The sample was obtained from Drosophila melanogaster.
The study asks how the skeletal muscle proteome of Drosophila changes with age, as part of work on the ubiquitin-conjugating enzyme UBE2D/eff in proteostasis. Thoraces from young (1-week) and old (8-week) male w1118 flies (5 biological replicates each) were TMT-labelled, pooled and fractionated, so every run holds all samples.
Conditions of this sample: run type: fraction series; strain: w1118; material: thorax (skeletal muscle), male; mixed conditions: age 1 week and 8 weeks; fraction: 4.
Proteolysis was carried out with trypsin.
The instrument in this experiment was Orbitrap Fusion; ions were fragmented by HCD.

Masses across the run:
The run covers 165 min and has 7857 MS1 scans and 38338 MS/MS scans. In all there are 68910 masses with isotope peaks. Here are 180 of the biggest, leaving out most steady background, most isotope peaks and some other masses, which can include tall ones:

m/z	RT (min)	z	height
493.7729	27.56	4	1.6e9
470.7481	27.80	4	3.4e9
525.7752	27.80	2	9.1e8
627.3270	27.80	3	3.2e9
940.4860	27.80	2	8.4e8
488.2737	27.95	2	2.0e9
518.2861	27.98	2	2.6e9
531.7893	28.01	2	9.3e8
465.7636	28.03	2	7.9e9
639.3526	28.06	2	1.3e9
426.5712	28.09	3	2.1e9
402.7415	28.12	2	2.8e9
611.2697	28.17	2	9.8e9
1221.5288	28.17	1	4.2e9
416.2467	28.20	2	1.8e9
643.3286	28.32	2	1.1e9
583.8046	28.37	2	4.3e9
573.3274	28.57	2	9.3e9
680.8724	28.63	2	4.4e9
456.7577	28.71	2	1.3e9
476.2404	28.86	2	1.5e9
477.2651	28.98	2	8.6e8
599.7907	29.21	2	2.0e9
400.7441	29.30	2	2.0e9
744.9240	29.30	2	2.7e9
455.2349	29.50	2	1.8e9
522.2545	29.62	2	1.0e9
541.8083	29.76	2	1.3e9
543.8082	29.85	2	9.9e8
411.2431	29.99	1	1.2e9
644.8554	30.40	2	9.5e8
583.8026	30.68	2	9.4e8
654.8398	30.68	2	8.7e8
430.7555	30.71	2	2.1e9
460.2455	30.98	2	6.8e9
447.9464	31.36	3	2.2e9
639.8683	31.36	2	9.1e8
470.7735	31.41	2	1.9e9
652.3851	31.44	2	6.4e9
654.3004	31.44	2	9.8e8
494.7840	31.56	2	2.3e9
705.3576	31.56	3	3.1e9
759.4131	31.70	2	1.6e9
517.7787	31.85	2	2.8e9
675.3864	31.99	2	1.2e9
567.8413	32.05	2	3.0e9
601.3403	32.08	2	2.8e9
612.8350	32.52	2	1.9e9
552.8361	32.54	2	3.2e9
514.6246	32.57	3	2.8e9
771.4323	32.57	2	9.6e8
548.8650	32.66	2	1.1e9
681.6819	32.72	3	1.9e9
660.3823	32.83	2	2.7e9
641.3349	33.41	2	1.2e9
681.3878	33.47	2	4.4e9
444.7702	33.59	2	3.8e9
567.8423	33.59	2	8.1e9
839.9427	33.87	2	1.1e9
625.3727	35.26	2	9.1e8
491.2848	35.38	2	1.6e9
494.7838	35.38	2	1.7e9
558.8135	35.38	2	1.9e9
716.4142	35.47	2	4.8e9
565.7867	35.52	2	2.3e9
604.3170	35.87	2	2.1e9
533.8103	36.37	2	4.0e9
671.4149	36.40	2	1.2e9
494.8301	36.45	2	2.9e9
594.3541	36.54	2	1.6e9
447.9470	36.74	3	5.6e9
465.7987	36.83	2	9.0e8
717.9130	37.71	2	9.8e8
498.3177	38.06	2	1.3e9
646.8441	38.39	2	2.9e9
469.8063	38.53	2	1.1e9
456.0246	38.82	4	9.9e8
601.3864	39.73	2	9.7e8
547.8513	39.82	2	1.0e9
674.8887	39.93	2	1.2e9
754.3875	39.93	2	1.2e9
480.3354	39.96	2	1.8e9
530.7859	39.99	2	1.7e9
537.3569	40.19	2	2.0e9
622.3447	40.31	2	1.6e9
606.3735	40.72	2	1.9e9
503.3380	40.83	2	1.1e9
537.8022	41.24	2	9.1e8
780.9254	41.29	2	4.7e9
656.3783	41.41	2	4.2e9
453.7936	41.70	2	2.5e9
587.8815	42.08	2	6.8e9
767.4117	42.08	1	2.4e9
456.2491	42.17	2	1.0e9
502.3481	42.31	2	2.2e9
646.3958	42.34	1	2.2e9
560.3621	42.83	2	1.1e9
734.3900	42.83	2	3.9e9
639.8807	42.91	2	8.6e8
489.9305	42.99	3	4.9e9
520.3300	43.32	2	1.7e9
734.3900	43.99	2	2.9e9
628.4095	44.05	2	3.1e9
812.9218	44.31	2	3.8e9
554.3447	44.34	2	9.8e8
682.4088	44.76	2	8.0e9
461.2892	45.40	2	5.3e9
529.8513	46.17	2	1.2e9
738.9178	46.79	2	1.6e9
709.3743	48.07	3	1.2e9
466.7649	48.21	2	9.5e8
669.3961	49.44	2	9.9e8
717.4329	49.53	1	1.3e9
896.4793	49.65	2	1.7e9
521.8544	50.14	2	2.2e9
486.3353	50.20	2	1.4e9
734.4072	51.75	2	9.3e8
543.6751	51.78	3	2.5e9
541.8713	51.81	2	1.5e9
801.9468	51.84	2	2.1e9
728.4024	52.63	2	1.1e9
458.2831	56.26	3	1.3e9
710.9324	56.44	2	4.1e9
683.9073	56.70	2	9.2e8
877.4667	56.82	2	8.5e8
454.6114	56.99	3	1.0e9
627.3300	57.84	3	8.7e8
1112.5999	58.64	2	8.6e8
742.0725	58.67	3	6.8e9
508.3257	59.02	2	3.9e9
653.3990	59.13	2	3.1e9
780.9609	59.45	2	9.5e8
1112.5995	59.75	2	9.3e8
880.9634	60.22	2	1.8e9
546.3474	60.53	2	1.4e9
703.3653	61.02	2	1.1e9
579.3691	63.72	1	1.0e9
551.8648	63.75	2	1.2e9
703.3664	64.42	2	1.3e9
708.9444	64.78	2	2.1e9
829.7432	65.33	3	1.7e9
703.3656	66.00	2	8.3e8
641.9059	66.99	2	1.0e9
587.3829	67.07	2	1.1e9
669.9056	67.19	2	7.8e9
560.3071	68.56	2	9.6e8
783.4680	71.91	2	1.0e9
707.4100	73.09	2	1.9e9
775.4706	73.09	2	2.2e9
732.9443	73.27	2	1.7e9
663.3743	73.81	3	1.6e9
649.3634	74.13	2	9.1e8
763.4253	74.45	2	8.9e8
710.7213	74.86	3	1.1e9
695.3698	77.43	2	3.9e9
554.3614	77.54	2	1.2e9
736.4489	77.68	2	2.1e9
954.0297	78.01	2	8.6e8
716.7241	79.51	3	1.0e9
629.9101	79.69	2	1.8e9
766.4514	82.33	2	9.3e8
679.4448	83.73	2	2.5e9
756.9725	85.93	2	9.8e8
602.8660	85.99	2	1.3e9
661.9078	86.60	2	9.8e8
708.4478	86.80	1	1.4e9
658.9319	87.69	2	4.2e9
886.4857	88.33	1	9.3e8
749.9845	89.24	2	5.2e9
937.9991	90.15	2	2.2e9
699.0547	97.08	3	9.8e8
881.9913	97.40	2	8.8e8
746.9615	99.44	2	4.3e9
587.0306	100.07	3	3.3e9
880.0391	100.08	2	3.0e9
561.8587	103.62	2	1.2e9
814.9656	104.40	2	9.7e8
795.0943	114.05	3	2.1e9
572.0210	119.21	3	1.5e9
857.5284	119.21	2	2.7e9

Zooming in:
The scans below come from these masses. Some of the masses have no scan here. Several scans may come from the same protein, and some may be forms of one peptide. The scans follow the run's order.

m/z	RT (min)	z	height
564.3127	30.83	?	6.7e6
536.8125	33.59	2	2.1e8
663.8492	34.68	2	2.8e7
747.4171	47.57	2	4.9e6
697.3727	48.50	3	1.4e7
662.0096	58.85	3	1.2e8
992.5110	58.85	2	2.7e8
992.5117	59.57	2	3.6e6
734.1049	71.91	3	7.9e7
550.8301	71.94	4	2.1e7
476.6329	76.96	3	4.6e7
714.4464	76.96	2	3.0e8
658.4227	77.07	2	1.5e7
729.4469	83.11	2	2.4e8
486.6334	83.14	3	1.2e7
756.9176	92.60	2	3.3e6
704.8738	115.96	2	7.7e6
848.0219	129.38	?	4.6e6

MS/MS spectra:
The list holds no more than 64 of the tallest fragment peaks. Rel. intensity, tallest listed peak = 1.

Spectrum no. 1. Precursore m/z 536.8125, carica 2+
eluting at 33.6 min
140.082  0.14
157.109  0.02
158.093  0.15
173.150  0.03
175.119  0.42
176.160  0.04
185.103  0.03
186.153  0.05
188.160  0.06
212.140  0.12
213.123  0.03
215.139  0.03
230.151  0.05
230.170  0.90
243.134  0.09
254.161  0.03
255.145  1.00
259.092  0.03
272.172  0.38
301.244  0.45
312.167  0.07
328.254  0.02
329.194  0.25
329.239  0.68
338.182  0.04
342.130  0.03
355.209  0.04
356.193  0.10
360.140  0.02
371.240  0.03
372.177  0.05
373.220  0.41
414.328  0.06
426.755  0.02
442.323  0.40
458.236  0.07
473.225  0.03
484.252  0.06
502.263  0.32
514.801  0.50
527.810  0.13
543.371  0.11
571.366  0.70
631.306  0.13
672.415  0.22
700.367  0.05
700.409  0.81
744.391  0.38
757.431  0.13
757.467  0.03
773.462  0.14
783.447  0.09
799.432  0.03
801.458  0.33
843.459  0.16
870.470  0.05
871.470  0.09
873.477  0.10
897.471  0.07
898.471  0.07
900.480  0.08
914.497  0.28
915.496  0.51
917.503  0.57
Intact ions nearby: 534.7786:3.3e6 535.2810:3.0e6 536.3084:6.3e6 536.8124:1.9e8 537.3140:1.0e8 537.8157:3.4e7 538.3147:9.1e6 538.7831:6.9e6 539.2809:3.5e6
Suggested sequence: (+229.16)-VIEETPR (0.99)
Peak annotations: 157.109 y1-H2O, 158.093 y1-NH3, 175.119 y1, 215.139 internal-IE-CO, 230.170 cleaved tag, 243.134 internal-IE, 254.161 y2-H2O, 255.145 y2-NH3, 259.092 internal-EE, 272.172 y2, 301.244 a1, 329.239 b1, 342.130 internal-EET-H2O, 355.209 y3-H2O, 356.193 y3-NH3, 360.140 internal-EET, 372.177 internal-IEE, 373.220 y3, 414.328 a2, 442.323 b2, 473.225 internal-IEET, 484.252 y4-H2O, 502.263 y4, 527.810 prec-H2O++, 543.371 a3, 571.366 b3, 631.306 y5, 672.415 a4, 700.409 b4, 744.391 y6, 773.462 a5, 783.447 b5-H2O, 801.458 b5

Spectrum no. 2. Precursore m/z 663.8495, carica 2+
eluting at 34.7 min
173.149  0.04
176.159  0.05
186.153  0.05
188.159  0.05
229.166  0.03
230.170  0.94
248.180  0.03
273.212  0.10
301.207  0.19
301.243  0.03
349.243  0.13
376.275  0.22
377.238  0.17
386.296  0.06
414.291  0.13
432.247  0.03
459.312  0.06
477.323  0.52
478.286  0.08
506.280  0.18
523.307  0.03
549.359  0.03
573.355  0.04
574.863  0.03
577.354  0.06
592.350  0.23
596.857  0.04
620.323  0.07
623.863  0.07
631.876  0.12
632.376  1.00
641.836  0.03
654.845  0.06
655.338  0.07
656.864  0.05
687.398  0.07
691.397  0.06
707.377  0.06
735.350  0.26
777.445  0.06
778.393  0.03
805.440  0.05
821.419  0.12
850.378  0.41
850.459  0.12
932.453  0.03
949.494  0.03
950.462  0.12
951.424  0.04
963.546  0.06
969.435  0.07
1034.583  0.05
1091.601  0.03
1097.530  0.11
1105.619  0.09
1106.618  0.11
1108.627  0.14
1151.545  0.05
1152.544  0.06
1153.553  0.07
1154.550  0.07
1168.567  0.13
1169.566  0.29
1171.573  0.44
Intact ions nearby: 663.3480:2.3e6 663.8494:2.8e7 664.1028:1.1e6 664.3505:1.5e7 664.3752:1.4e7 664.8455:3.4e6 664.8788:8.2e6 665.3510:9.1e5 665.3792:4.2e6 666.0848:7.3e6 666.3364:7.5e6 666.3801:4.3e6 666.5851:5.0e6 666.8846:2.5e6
Suggested sequence: (+229.16)-FENDDTK(+229.16) (0.99)
Peak annotations: 230.170 cleaved tag, 349.243 a1, 376.275 y1, 377.238 b1, 459.312 y2-H2O, 477.323 y2, 478.286 a2, 506.280 b2, 592.350 y3, 620.323 b3, 654.845 prec-H2O++, 655.338 prec-NH3++, 707.377 y4, 735.350 b4, 821.419 y5, 850.378 b5, 932.453 y6-H2O, 950.462 y6, 951.424 b6

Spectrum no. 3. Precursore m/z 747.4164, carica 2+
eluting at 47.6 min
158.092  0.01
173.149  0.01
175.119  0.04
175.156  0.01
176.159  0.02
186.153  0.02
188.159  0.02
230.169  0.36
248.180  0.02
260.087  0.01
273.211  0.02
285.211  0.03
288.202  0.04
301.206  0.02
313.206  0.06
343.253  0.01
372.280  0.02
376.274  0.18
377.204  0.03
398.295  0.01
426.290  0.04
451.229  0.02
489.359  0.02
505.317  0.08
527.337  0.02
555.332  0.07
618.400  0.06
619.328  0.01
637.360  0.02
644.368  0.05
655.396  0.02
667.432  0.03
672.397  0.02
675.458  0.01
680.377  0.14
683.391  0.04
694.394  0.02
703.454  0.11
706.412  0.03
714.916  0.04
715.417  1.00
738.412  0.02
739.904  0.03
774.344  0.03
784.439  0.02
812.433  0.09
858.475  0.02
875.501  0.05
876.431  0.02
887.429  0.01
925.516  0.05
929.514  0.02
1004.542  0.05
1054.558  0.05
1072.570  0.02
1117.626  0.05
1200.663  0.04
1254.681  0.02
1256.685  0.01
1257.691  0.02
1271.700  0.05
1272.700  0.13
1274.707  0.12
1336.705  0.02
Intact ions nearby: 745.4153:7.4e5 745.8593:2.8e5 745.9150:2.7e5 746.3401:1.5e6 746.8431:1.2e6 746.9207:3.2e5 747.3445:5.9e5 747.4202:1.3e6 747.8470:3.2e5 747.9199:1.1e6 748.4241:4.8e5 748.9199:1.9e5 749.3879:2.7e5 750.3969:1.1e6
Suggested sequence: (+229.16)-M(+15.99)LEQEIEK(+229.16) (0.90)
Peak annotations: 230.169 cleaved tag, 376.274 y1, 377.204 b1, 426.290 b2-CH4SO, 505.317 y2, 555.332 b3-CH4SO, 618.400 y3, 619.328 b3, 683.391 b4-CH4SO, 715.417 prec-CH4SO++, 738.412 prec-H2O++, 812.433 b5-CH4SO, 858.475 y5-NH3, 875.501 y5, 876.431 b5, 925.516 b6-CH4SO, 1004.542 y6, 1054.558 b7-CH4SO, 1117.626 y7

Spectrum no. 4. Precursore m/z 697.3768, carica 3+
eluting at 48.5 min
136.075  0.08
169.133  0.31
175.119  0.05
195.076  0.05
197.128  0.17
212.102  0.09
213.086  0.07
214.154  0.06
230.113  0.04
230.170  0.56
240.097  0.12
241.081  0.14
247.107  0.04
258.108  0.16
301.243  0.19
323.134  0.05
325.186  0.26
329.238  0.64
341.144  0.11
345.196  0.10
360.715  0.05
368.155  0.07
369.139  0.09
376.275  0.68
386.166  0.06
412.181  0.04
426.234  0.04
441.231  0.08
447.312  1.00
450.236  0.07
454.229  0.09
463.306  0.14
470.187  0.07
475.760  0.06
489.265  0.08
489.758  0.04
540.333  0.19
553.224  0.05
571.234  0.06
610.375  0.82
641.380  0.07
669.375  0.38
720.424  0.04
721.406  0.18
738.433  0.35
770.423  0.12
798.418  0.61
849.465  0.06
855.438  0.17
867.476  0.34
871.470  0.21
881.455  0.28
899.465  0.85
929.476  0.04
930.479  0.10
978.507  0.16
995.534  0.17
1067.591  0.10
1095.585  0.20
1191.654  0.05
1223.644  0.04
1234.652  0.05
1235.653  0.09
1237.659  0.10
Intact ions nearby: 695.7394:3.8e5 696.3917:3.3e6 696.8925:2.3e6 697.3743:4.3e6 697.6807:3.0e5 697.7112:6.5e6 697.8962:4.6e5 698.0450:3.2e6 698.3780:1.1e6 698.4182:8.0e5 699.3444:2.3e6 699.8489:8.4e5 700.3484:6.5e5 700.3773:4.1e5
Suggested sequence: (+229.16)-VPNEETPVQEQYAK(+229.16) (0.99)
Peak annotations: 136.075 Imm-Y, 169.133 internal-PV-CO, 197.128 internal-PV, 212.102 internal-PN, 230.113 internal-QE-CO, 230.170 cleaved tag, 240.097 internal-QE-H2O, 258.108 internal-QE, 301.243 a1, 323.134 internal-PNE-H2O, 325.186 internal-PVQ, 329.238 b1, 341.144 internal-PNE, 368.155 internal-QEQ-H2O, 376.275 y1, 386.166 internal-QEQ, 426.234 internal-TPVQ, 447.312 y2, 454.229 internal-PVQE, 470.187 internal-PNEE, 489.265 y6-H2O++, 489.758 y6-NH3++, 540.333 b3, 571.234 internal-PNEET, 610.375 y3, 641.380 a4, 669.375 b4, 720.424 y4-H2O, 721.406 y4-NH3, 738.433 y4, 770.423 a5, 798.418 b5, 849.465 y5-H2O, 867.476 y5, 871.470 a6, 899.465 b6, 978.507 b7-H2O, 995.534 y6, 1067.591 a8, 1095.585 b8, 1191.654 y8, 1223.644 b9

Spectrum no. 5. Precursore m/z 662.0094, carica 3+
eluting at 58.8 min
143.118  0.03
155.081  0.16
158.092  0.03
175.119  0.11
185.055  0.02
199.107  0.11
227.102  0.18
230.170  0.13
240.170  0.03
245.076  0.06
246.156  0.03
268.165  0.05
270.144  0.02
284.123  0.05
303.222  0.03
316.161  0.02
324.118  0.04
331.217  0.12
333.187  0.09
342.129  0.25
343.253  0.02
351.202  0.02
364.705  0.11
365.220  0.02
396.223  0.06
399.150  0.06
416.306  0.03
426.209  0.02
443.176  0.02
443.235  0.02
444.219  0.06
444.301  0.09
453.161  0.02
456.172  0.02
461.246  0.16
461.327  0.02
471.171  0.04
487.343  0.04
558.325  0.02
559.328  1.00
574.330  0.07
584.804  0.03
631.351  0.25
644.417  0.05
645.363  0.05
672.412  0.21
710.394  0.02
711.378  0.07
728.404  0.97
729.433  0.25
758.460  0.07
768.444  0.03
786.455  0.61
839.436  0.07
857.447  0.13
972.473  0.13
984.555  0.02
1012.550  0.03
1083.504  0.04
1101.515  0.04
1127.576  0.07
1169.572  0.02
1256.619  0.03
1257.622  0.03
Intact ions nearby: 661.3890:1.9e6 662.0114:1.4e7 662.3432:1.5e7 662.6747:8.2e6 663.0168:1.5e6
Suggested sequence: (+229.16)-TLDIGGPEDEPGIQSAR (0.99)
Peak annotations: 155.081 internal-GP, 158.092 y1-NH3, 175.119 y1, 199.107 internal-PE-CO, 227.102 internal-PE, 230.170 cleaved tag, 245.076 internal-ED, 246.156 y2, 268.165 internal-PGI, 284.123 internal-GPE, 303.222 a1, 316.161 y3-NH3, 324.118 internal-PED-H2O, 331.217 b1, 333.187 y3, 342.129 internal-PED, 364.705 y7++, 396.223 internal-PGIQ, 399.150 internal-GPED, 416.306 a2, 443.235 y4-H2O, 444.219 y4-NH3, 444.301 b2, 461.246 y4, 471.171 internal-PEDE, 559.328 b3, 574.330 y5, 631.351 y6, 644.417 a4, 672.412 b4, 710.394 y7-H2O, 711.378 y7-NH3, 728.404 y7, 729.433 b5, 758.460 a6, 768.444 b6-H2O, 786.455 b6, 839.436 y8-H2O, 857.447 y8, 972.473 y9, 984.555 a8, 1012.550 b8, 1083.504 y10-H2O, 1101.515 y10, 1127.576 b9, 1256.619 b10, 1257.622 b10 iso1

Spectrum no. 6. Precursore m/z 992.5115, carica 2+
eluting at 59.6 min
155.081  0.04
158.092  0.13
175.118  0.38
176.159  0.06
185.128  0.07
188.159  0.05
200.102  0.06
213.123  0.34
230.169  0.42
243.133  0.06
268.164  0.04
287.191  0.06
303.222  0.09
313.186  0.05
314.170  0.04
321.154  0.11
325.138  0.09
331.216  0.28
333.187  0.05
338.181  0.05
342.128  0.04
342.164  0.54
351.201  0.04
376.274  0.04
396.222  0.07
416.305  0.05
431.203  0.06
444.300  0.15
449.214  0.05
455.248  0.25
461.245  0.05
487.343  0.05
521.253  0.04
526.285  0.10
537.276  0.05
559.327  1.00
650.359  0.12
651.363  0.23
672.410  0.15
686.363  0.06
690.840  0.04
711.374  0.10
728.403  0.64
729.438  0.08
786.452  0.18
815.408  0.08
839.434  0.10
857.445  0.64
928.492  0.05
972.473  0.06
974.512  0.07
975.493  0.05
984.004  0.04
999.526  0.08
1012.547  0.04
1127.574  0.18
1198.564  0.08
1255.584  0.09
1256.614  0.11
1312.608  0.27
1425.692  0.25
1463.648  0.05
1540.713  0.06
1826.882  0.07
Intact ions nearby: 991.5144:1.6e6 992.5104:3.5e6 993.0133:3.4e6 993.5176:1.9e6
Same neutral mass as scan 5, at another charge. Shared peaks include that scan's b9, b10, y1, y3, y4, y7, y8 and y9.
Suggested sequence: (+229.16)-TLDIGGPEDEPGIQSAR (0.99)
Peak annotations: 155.081 internal-GP, 158.092 y1-NH3, 175.118 y1, 230.169 cleaved tag, 268.164 internal-PGI, 303.222 a1, 331.216 b1, 333.187 y3, 342.128 internal-PED, 396.222 internal-PGIQ, 416.305 a2, 444.300 b2, 461.245 y4, 559.327 b3, 672.410 b4, 711.374 y7-NH3, 728.403 y7, 729.438 b5, 786.452 b6, 839.434 y8-H2O, 857.445 y8, 972.473 y9, 984.004 prec-NH3++, 1012.547 b8, 1127.574 b9, 1198.564 y11, 1255.584 y12, 1256.614 b10, 1312.608 y13, 1425.692 y14, 1540.713 y15

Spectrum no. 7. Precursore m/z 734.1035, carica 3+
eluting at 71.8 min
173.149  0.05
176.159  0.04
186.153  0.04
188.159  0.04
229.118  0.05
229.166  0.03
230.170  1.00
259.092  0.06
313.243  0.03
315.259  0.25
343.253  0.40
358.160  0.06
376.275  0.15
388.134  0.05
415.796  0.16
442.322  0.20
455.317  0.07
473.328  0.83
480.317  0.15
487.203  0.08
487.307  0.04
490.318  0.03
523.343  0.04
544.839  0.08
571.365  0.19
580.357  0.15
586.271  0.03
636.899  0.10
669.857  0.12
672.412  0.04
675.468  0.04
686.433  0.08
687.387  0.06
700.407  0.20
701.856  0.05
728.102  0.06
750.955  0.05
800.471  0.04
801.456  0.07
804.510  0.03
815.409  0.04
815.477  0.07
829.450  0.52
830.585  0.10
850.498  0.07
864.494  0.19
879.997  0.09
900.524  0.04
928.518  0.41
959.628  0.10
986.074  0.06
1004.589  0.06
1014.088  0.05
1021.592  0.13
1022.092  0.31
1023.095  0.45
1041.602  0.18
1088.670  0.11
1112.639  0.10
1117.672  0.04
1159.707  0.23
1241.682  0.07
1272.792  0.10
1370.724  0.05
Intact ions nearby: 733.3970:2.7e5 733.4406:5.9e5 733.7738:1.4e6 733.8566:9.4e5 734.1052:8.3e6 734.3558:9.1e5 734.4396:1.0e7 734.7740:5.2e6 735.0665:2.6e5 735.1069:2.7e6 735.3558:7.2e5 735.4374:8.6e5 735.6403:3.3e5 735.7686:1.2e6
Suggested sequence: (+229.16)-IVEEEVIAEEK(+229.16)PK(+229.16) (0.99)
Peak annotations: 229.118 internal-VE, 230.170 cleaved tag, 259.092 internal-EE, 315.259 a1, 343.253 b1, 358.160 internal-VEE, 376.275 y1, 388.134 internal-EEE, 415.796 y3++, 442.322 b2, 455.317 y2-H2O, 473.328 y2, 480.317 y4++, 487.203 internal-VEEE, 487.307 internal-EK(+229.16), 544.839 y5++, 571.365 b3, 580.357 y6++, 636.899 y7++, 672.412 a4, 686.433 y8++, 687.387 internal-AEEK(+229.16), 700.407 b4, 728.102 prec-H2O+++, 750.955 y9++, 801.456 a5, 815.477 y10++, 829.450 b5, 830.585 y3, 864.494 b11++, 879.997 y11++, 900.524 a6, 928.518 b6, 959.628 y4, 1041.602 b7, 1088.670 y5, 1112.639 b8, 1159.707 y6, 1241.682 b9, 1272.792 y7, 1370.724 b10

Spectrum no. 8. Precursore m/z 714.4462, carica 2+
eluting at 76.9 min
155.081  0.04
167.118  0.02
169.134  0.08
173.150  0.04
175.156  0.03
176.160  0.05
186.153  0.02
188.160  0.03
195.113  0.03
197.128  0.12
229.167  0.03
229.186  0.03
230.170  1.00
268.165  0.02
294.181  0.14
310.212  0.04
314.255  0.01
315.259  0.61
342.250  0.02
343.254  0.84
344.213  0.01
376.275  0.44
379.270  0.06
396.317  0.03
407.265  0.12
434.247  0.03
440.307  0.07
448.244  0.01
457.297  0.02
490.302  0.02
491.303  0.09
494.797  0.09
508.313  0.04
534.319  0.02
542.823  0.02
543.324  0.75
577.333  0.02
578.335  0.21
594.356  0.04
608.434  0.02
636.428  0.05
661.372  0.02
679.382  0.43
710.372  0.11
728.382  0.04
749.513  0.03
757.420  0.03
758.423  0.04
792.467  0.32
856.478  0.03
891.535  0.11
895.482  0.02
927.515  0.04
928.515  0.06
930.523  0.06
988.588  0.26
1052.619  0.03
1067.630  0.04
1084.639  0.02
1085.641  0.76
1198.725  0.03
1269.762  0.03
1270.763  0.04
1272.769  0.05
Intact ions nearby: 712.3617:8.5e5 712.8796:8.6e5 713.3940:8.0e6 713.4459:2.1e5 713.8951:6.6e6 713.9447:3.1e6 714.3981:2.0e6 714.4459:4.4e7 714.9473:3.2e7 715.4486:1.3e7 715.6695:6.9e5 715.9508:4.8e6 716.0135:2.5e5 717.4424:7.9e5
Suggested sequence: (+229.16)-LPPVITSDK(+229.16) (0.99)
Peak annotations: 167.118 internal-PP-CO, 169.134 internal-PV-CO, 195.113 internal-PP, 197.128 internal-PV, 230.170 cleaved tag, 294.181 internal-PPV, 310.212 internal-PVI, 315.259 a1, 343.254 b1, 376.275 y1, 407.265 internal-PPVI, 440.307 b2, 491.303 y2, 494.797 y7++, 508.313 internal-PPVIT, 534.319 y8-H2O++, 543.324 y8++, 578.335 y3, 608.434 a4, 636.428 b4, 661.372 y4-H2O, 679.382 y4, 749.513 b5, 792.467 y5, 891.535 y6, 988.588 y7, 1052.619 b8, 1067.630 y8-H2O, 1085.641 y8

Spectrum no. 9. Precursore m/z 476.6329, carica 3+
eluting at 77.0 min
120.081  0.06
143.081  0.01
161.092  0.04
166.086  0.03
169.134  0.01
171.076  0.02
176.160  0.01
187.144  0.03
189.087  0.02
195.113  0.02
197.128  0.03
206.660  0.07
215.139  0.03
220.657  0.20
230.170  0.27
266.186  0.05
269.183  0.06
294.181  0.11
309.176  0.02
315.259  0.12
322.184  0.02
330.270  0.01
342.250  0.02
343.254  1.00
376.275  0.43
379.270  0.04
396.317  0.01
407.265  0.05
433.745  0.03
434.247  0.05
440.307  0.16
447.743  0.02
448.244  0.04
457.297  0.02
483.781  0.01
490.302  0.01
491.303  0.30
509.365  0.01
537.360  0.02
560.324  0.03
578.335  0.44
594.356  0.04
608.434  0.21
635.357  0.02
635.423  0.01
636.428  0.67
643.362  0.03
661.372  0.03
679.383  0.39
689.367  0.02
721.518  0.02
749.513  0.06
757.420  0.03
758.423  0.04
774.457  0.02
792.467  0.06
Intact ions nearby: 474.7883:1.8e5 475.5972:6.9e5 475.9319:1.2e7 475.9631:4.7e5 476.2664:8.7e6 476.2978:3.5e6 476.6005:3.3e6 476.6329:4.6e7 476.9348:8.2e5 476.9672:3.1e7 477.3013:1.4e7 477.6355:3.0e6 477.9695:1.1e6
The same neutral mass as scan 8, at another charge and at about the same time. The peaks in common include scan 8's b2, b4, b5, y1, y2, y3, y4 and y5.
Suggested sequence: (+229.16)-LPPVITSDK(+229.16) (0.99)
Peak annotations: 161.092 internal-TS-CO, 169.134 internal-PV-CO, 171.076 internal-TS-H2O, 187.144 internal-IT-CO, 189.087 internal-TS, 195.113 internal-PP, 197.128 internal-PV, 215.139 internal-IT, 230.170 cleaved tag, 294.181 internal-PPV, 315.259 a1, 343.254 b1, 376.275 y1, 407.265 internal-PPVI, 440.307 b2, 491.303 y2, 509.365 a3, 537.360 b3, 560.324 y3-H2O, 578.335 y3, 608.434 a4, 636.428 b4, 661.372 y4-H2O, 679.383 y4, 721.518 a5, 749.513 b5, 774.457 y5-H2O, 792.467 y5

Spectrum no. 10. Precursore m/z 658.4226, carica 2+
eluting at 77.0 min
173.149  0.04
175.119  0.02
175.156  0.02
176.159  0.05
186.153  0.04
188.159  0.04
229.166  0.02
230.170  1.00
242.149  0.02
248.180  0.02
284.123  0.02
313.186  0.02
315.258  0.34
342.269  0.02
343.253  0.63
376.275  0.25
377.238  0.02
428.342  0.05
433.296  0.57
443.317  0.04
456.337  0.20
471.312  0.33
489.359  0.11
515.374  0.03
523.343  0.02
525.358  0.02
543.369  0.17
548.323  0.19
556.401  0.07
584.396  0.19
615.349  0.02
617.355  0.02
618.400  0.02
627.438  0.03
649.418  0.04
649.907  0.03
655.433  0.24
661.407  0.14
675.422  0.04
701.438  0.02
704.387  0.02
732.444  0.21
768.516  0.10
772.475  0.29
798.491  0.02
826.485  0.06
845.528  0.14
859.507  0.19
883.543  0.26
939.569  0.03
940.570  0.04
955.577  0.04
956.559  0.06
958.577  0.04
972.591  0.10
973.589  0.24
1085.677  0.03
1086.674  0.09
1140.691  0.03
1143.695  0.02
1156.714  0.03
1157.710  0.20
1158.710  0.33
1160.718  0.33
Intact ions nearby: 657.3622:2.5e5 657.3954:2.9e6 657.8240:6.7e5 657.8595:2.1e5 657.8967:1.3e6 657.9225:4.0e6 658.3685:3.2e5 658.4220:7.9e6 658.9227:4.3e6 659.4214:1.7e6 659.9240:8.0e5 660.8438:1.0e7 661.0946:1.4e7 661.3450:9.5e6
Suggested sequence: (+229.16)-IQLAIDGK(+229.16) (0.99)
Peak annotations: 230.170 cleaved tag, 242.149 internal-QL, 313.186 internal-QLA, 315.258 a1, 343.253 b1, 376.275 y1, 433.296 y2, 443.317 a2, 471.312 b2, 548.323 y3, 556.401 a3, 584.396 b3, 627.438 a4, 649.418 prec-H2O++, 649.907 prec-NH3++, 655.433 b4, 661.407 y4, 732.444 y5, 768.516 b5, 845.528 y6, 883.543 b6, 940.570 b7, 955.577 y7-H2O, 956.559 y7-NH3, 973.589 y7
Looks chimeric with: (+229.16)-LISPGELK(+229.16) (2+, m/z 657.92): 456.337 b2, 489.359 y2, 543.369 b3, 618.400 y3, 675.422 y4, 772.475 y5, 826.485 b6, 859.507 y6, 939.569 b7, 972.591 y7

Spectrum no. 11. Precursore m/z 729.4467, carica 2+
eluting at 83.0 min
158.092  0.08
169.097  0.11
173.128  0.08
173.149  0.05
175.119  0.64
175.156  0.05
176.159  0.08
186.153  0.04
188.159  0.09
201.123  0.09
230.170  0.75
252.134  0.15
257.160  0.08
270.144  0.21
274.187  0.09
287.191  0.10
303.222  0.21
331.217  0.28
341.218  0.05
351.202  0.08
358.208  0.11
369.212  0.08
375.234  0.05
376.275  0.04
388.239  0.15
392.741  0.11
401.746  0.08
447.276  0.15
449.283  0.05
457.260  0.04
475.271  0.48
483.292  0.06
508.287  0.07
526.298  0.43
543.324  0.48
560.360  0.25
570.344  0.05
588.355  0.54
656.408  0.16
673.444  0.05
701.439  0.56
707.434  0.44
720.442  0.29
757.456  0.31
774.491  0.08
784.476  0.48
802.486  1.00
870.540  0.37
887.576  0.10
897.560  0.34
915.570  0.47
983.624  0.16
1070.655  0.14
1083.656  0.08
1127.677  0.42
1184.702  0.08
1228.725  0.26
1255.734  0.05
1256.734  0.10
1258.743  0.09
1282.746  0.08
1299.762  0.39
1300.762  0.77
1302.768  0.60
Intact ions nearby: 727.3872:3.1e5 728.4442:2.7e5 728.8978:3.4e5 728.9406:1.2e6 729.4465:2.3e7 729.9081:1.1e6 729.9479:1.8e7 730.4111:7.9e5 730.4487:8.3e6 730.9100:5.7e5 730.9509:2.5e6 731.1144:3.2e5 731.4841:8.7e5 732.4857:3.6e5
Suggested sequence: (+229.16)-TGSILTIPATVR (0.99)
Peak annotations: 158.092 y1-NH3, 169.097 internal-PA, 173.128 internal-SI-CO, 175.119 y1, 201.123 internal-SI, 230.170 cleaved tag, 252.134 internal-PAT-H2O, 257.160 y2-NH3, 270.144 internal-PAT, 274.187 y2, 303.222 a1, 331.217 b1, 358.208 y3-NH3, 369.212 internal-PATV, 375.234 y3, 388.239 b2, 447.276 a3, 457.260 b3-H2O, 475.271 b3, 526.298 y5-NH3, 543.324 y5, 560.360 a4, 570.344 b4-H2O, 588.355 b4, 656.408 y6, 673.444 a5, 701.439 b5, 720.442 prec-H2O++, 757.456 y7, 774.491 a6, 784.476 b6-H2O, 802.486 b6, 870.540 y8, 887.576 a7, 897.560 b7-H2O, 915.570 b7, 983.624 y9, 1070.655 y10, 1083.656 b9, 1127.677 y11, 1184.702 b10

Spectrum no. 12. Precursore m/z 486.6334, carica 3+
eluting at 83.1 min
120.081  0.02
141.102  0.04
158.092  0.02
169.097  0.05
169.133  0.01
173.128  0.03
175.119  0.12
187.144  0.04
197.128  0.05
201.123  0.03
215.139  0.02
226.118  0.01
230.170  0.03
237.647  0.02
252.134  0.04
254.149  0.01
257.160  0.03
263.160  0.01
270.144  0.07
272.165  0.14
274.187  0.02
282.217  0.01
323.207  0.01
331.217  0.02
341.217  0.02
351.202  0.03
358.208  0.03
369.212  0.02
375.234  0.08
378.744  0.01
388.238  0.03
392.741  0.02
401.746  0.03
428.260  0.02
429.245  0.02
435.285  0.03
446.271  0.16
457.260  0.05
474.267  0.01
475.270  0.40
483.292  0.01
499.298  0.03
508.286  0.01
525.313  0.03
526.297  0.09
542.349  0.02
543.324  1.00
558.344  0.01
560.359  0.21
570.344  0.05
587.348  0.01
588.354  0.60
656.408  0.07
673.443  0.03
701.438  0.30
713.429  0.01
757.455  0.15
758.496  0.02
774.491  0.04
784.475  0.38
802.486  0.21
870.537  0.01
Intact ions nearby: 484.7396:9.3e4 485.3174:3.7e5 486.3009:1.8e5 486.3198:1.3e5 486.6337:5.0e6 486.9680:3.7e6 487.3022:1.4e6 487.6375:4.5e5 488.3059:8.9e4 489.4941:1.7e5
The same neutral mass as scan 11, at another charge and at about the same time. Shared peaks include that scan's b6, y1, y2, y3, y5, y6, y7 and y8.
Suggested sequence: (+229.16)-TGSILTIPATVR (0.99)
Peak annotations: 141.102 internal-PA-CO, 158.092 y1-NH3, 169.097 internal-PA, 173.128 internal-SI-CO, 175.119 y1, 187.144 internal-LT-CO, 197.128 internal-LT-H2O, 201.123 internal-SI, 215.139 internal-LT, 230.170 cleaved tag, 252.134 internal-PAT-H2O, 257.160 y2-NH3, 263.160 y5-H2O++, 270.144 internal-PAT, 272.165 y5++, 274.187 y2, 331.217 b1, 358.208 y3-NH3, 369.212 internal-PATV, 375.234 y3, 388.238 b2, 428.260 y4-H2O, 429.245 y4-NH3, 446.271 y4, 457.260 b3-H2O, 475.270 b3, 525.313 y5-H2O, 526.297 y5-NH3, 543.324 y5, 560.359 a4, 570.344 b4-H2O, 588.354 b4, 656.408 y6, 673.443 a5, 701.438 b5, 757.455 y7, 774.491 a6, 784.475 b6-H2O, 802.486 b6, 870.537 y8

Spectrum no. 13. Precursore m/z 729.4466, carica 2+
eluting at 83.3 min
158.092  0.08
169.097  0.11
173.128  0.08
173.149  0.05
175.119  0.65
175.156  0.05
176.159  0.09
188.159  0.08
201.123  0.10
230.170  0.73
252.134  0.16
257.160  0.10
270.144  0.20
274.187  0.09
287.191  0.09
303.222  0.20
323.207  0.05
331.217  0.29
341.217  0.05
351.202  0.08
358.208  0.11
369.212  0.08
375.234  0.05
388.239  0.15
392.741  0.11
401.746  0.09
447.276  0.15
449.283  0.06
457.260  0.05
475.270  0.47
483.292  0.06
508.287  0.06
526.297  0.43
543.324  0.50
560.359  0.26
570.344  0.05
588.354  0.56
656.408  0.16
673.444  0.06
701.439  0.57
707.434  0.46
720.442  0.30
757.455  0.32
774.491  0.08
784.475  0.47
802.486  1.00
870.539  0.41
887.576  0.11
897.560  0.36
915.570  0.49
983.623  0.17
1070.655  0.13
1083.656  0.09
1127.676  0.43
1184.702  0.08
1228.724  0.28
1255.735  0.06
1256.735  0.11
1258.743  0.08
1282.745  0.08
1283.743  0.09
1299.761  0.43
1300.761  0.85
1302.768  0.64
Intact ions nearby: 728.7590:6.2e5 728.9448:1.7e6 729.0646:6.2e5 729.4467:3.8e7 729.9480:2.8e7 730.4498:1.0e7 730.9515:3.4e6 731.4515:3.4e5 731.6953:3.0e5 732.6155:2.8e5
Same precursor as scan 11 and at about the same time. The peaks in common include scan 11's y3, y5, y6, y7, y8, y9, y10 and y11.
Suggested sequence: (+229.16)-TGSILTIPATVR (0.99)
Peak annotations: 158.092 y1-NH3, 169.097 internal-PA, 173.128 internal-SI-CO, 175.119 y1, 201.123 internal-SI, 230.170 cleaved tag, 252.134 internal-PAT-H2O, 257.160 y2-NH3, 270.144 internal-PAT, 274.187 y2, 303.222 a1, 331.217 b1, 358.208 y3-NH3, 369.212 internal-PATV, 375.234 y3, 388.239 b2, 447.276 a3, 457.260 b3-H2O, 475.270 b3, 526.297 y5-NH3, 543.324 y5, 560.359 a4, 570.344 b4-H2O, 588.354 b4, 656.408 y6, 673.444 a5, 701.439 b5, 720.442 prec-H2O++, 757.455 y7, 774.491 a6, 784.475 b6-H2O, 802.486 b6, 870.539 y8, 887.576 a7, 897.560 b7-H2O, 915.570 b7, 983.623 y9, 1070.655 y10, 1083.656 b9, 1127.676 y11, 1184.702 b10

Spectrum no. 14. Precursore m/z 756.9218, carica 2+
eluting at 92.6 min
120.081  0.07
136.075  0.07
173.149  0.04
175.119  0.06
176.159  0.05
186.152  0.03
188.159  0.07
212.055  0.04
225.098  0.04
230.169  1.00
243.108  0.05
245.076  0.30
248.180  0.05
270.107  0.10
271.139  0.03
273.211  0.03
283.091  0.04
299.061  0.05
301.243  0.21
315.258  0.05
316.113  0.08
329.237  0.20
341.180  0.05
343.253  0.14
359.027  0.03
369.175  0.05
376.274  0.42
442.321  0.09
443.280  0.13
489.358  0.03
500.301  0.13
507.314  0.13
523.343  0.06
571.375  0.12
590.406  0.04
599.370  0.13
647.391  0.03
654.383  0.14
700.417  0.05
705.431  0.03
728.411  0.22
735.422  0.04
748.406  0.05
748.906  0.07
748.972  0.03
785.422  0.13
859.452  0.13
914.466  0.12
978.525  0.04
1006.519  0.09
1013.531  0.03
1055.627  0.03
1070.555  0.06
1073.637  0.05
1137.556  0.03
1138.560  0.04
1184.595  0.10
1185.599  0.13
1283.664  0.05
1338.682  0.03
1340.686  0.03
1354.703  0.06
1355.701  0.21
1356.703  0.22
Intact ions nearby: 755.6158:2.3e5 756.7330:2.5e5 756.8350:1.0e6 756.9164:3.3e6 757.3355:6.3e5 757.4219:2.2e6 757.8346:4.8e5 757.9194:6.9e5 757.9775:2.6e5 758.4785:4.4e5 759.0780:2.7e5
Suggested sequence: (+229.16)-VNGVEMFMK(+229.16) (0.99)
Peak annotations: 120.081 Imm-F, 230.169 cleaved tag, 271.139 internal-NGV, 301.243 a1, 329.237 b1, 376.274 y1, 443.280 b2, 500.301 b3, 507.314 y2, 571.375 a4, 599.370 b4, 654.383 y3, 700.417 a5, 728.411 b5, 748.406 prec-NH3++, 748.906 prec-NH3++ iso1, 785.422 y4, 859.452 b6, 914.466 y5, 978.525 a7, 1006.519 b7, 1013.531 y6, 1070.555 y7, 1137.556 b8, 1138.560 b8 iso1, 1184.595 y8, 1185.599 y8 iso1

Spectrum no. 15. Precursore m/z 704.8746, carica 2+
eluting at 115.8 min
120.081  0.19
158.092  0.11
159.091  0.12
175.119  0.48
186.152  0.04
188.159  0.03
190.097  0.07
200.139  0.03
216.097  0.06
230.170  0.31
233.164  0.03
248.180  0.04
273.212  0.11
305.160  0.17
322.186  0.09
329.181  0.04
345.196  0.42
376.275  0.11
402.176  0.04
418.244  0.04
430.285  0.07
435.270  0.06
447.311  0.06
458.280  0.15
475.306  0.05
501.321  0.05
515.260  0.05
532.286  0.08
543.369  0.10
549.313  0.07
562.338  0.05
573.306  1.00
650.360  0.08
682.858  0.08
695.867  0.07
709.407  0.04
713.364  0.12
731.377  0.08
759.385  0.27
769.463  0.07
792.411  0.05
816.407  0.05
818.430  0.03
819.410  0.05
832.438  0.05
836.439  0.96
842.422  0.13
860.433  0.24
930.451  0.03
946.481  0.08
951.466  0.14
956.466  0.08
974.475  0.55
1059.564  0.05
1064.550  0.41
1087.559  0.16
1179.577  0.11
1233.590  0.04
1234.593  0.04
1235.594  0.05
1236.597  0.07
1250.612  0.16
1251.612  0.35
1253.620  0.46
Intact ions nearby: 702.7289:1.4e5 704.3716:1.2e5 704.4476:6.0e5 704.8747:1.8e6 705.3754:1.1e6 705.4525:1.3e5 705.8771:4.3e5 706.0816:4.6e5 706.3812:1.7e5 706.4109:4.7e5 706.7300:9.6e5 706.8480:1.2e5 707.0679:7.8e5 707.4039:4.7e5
Suggested sequence: (+229.16)-DLDWTNLFR (0.99)
Peak annotations: 120.081 Imm-F, 158.092 y1-NH3, 159.091 Imm-W, 175.119 y1, 216.097 internal-TN, 230.170 cleaved tag, 305.160 y2-NH3, 322.186 y2, 329.181 internal-TNL, 345.196 b1, 402.176 internal-WTN, 418.244 y3-NH3, 430.285 a2, 435.270 y3, 458.280 b2, 515.260 internal-WTNL, 532.286 y4-NH3, 549.313 y4, 573.306 b3, 650.360 y5, 695.867 prec-H2O++, 759.385 b4, 818.430 y6-H2O, 819.410 y6-NH3, 832.438 a5, 836.439 y6, 842.422 b5-H2O, 860.433 b5, 946.481 a6, 951.466 y7, 956.466 b6-H2O, 974.475 b6, 1059.564 a7, 1064.550 y8, 1087.559 b7

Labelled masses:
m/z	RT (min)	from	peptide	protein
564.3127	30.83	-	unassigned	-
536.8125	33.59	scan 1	(+229.16)-VIEETPR	sls
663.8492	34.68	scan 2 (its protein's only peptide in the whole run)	(+229.16)-FENDDTK(+229.16)	PNPase (rests on one peptide)
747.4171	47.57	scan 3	(+229.16)-M(+15.99)LEQEIEK(+229.16)	sls
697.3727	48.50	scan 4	(+229.16)-VPNEETPVQEQYAK(+229.16)	sls
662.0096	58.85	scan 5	(+229.16)-TLDIGGPEDEPGIQSAR	palmitoyl-protein hydrolase (C0PV64)
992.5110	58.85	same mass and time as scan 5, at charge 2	(+229.16)-TLDIGGPEDEPGIQSAR	palmitoyl-protein hydrolase (C0PV64)
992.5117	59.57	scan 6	(+229.16)-TLDIGGPEDEPGIQSAR	palmitoyl-protein hydrolase (C0PV64)
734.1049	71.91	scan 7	(+229.16)-IVEEEVIAEEK(+229.16)PK(+229.16)	sls
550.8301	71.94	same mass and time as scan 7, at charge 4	(+229.16)-IVEEEVIAEEK(+229.16)PK(+229.16)	sls
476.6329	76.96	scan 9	(+229.16)-LPPVITSDK(+229.16)	sls
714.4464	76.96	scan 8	(+229.16)-LPPVITSDK(+229.16)	sls
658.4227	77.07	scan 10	(+229.16)-IQLAIDGK(+229.16)	sls
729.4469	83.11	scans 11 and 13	(+229.16)-TGSILTIPATVR	sls
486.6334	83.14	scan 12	(+229.16)-TGSILTIPATVR	sls
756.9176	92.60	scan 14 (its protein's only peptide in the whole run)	(+229.16)-VNGVEMFMK(+229.16)	beta-Man (rests on one peptide)
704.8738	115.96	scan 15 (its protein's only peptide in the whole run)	(+229.16)-DLDWTNLFR	wat (rests on one peptide)
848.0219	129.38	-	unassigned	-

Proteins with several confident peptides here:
- Scans 1, 3, 4, 7, 8, 9, 10, 11, 12 and 13: 7 peptides of Titin (sls, Q9I7U4). These scans cover residues 14441-14454, 14807-14814, 15562-15574, 15731-15737, 17142-17149, 17276-17284 and 17578-17589 of its 18141 residues.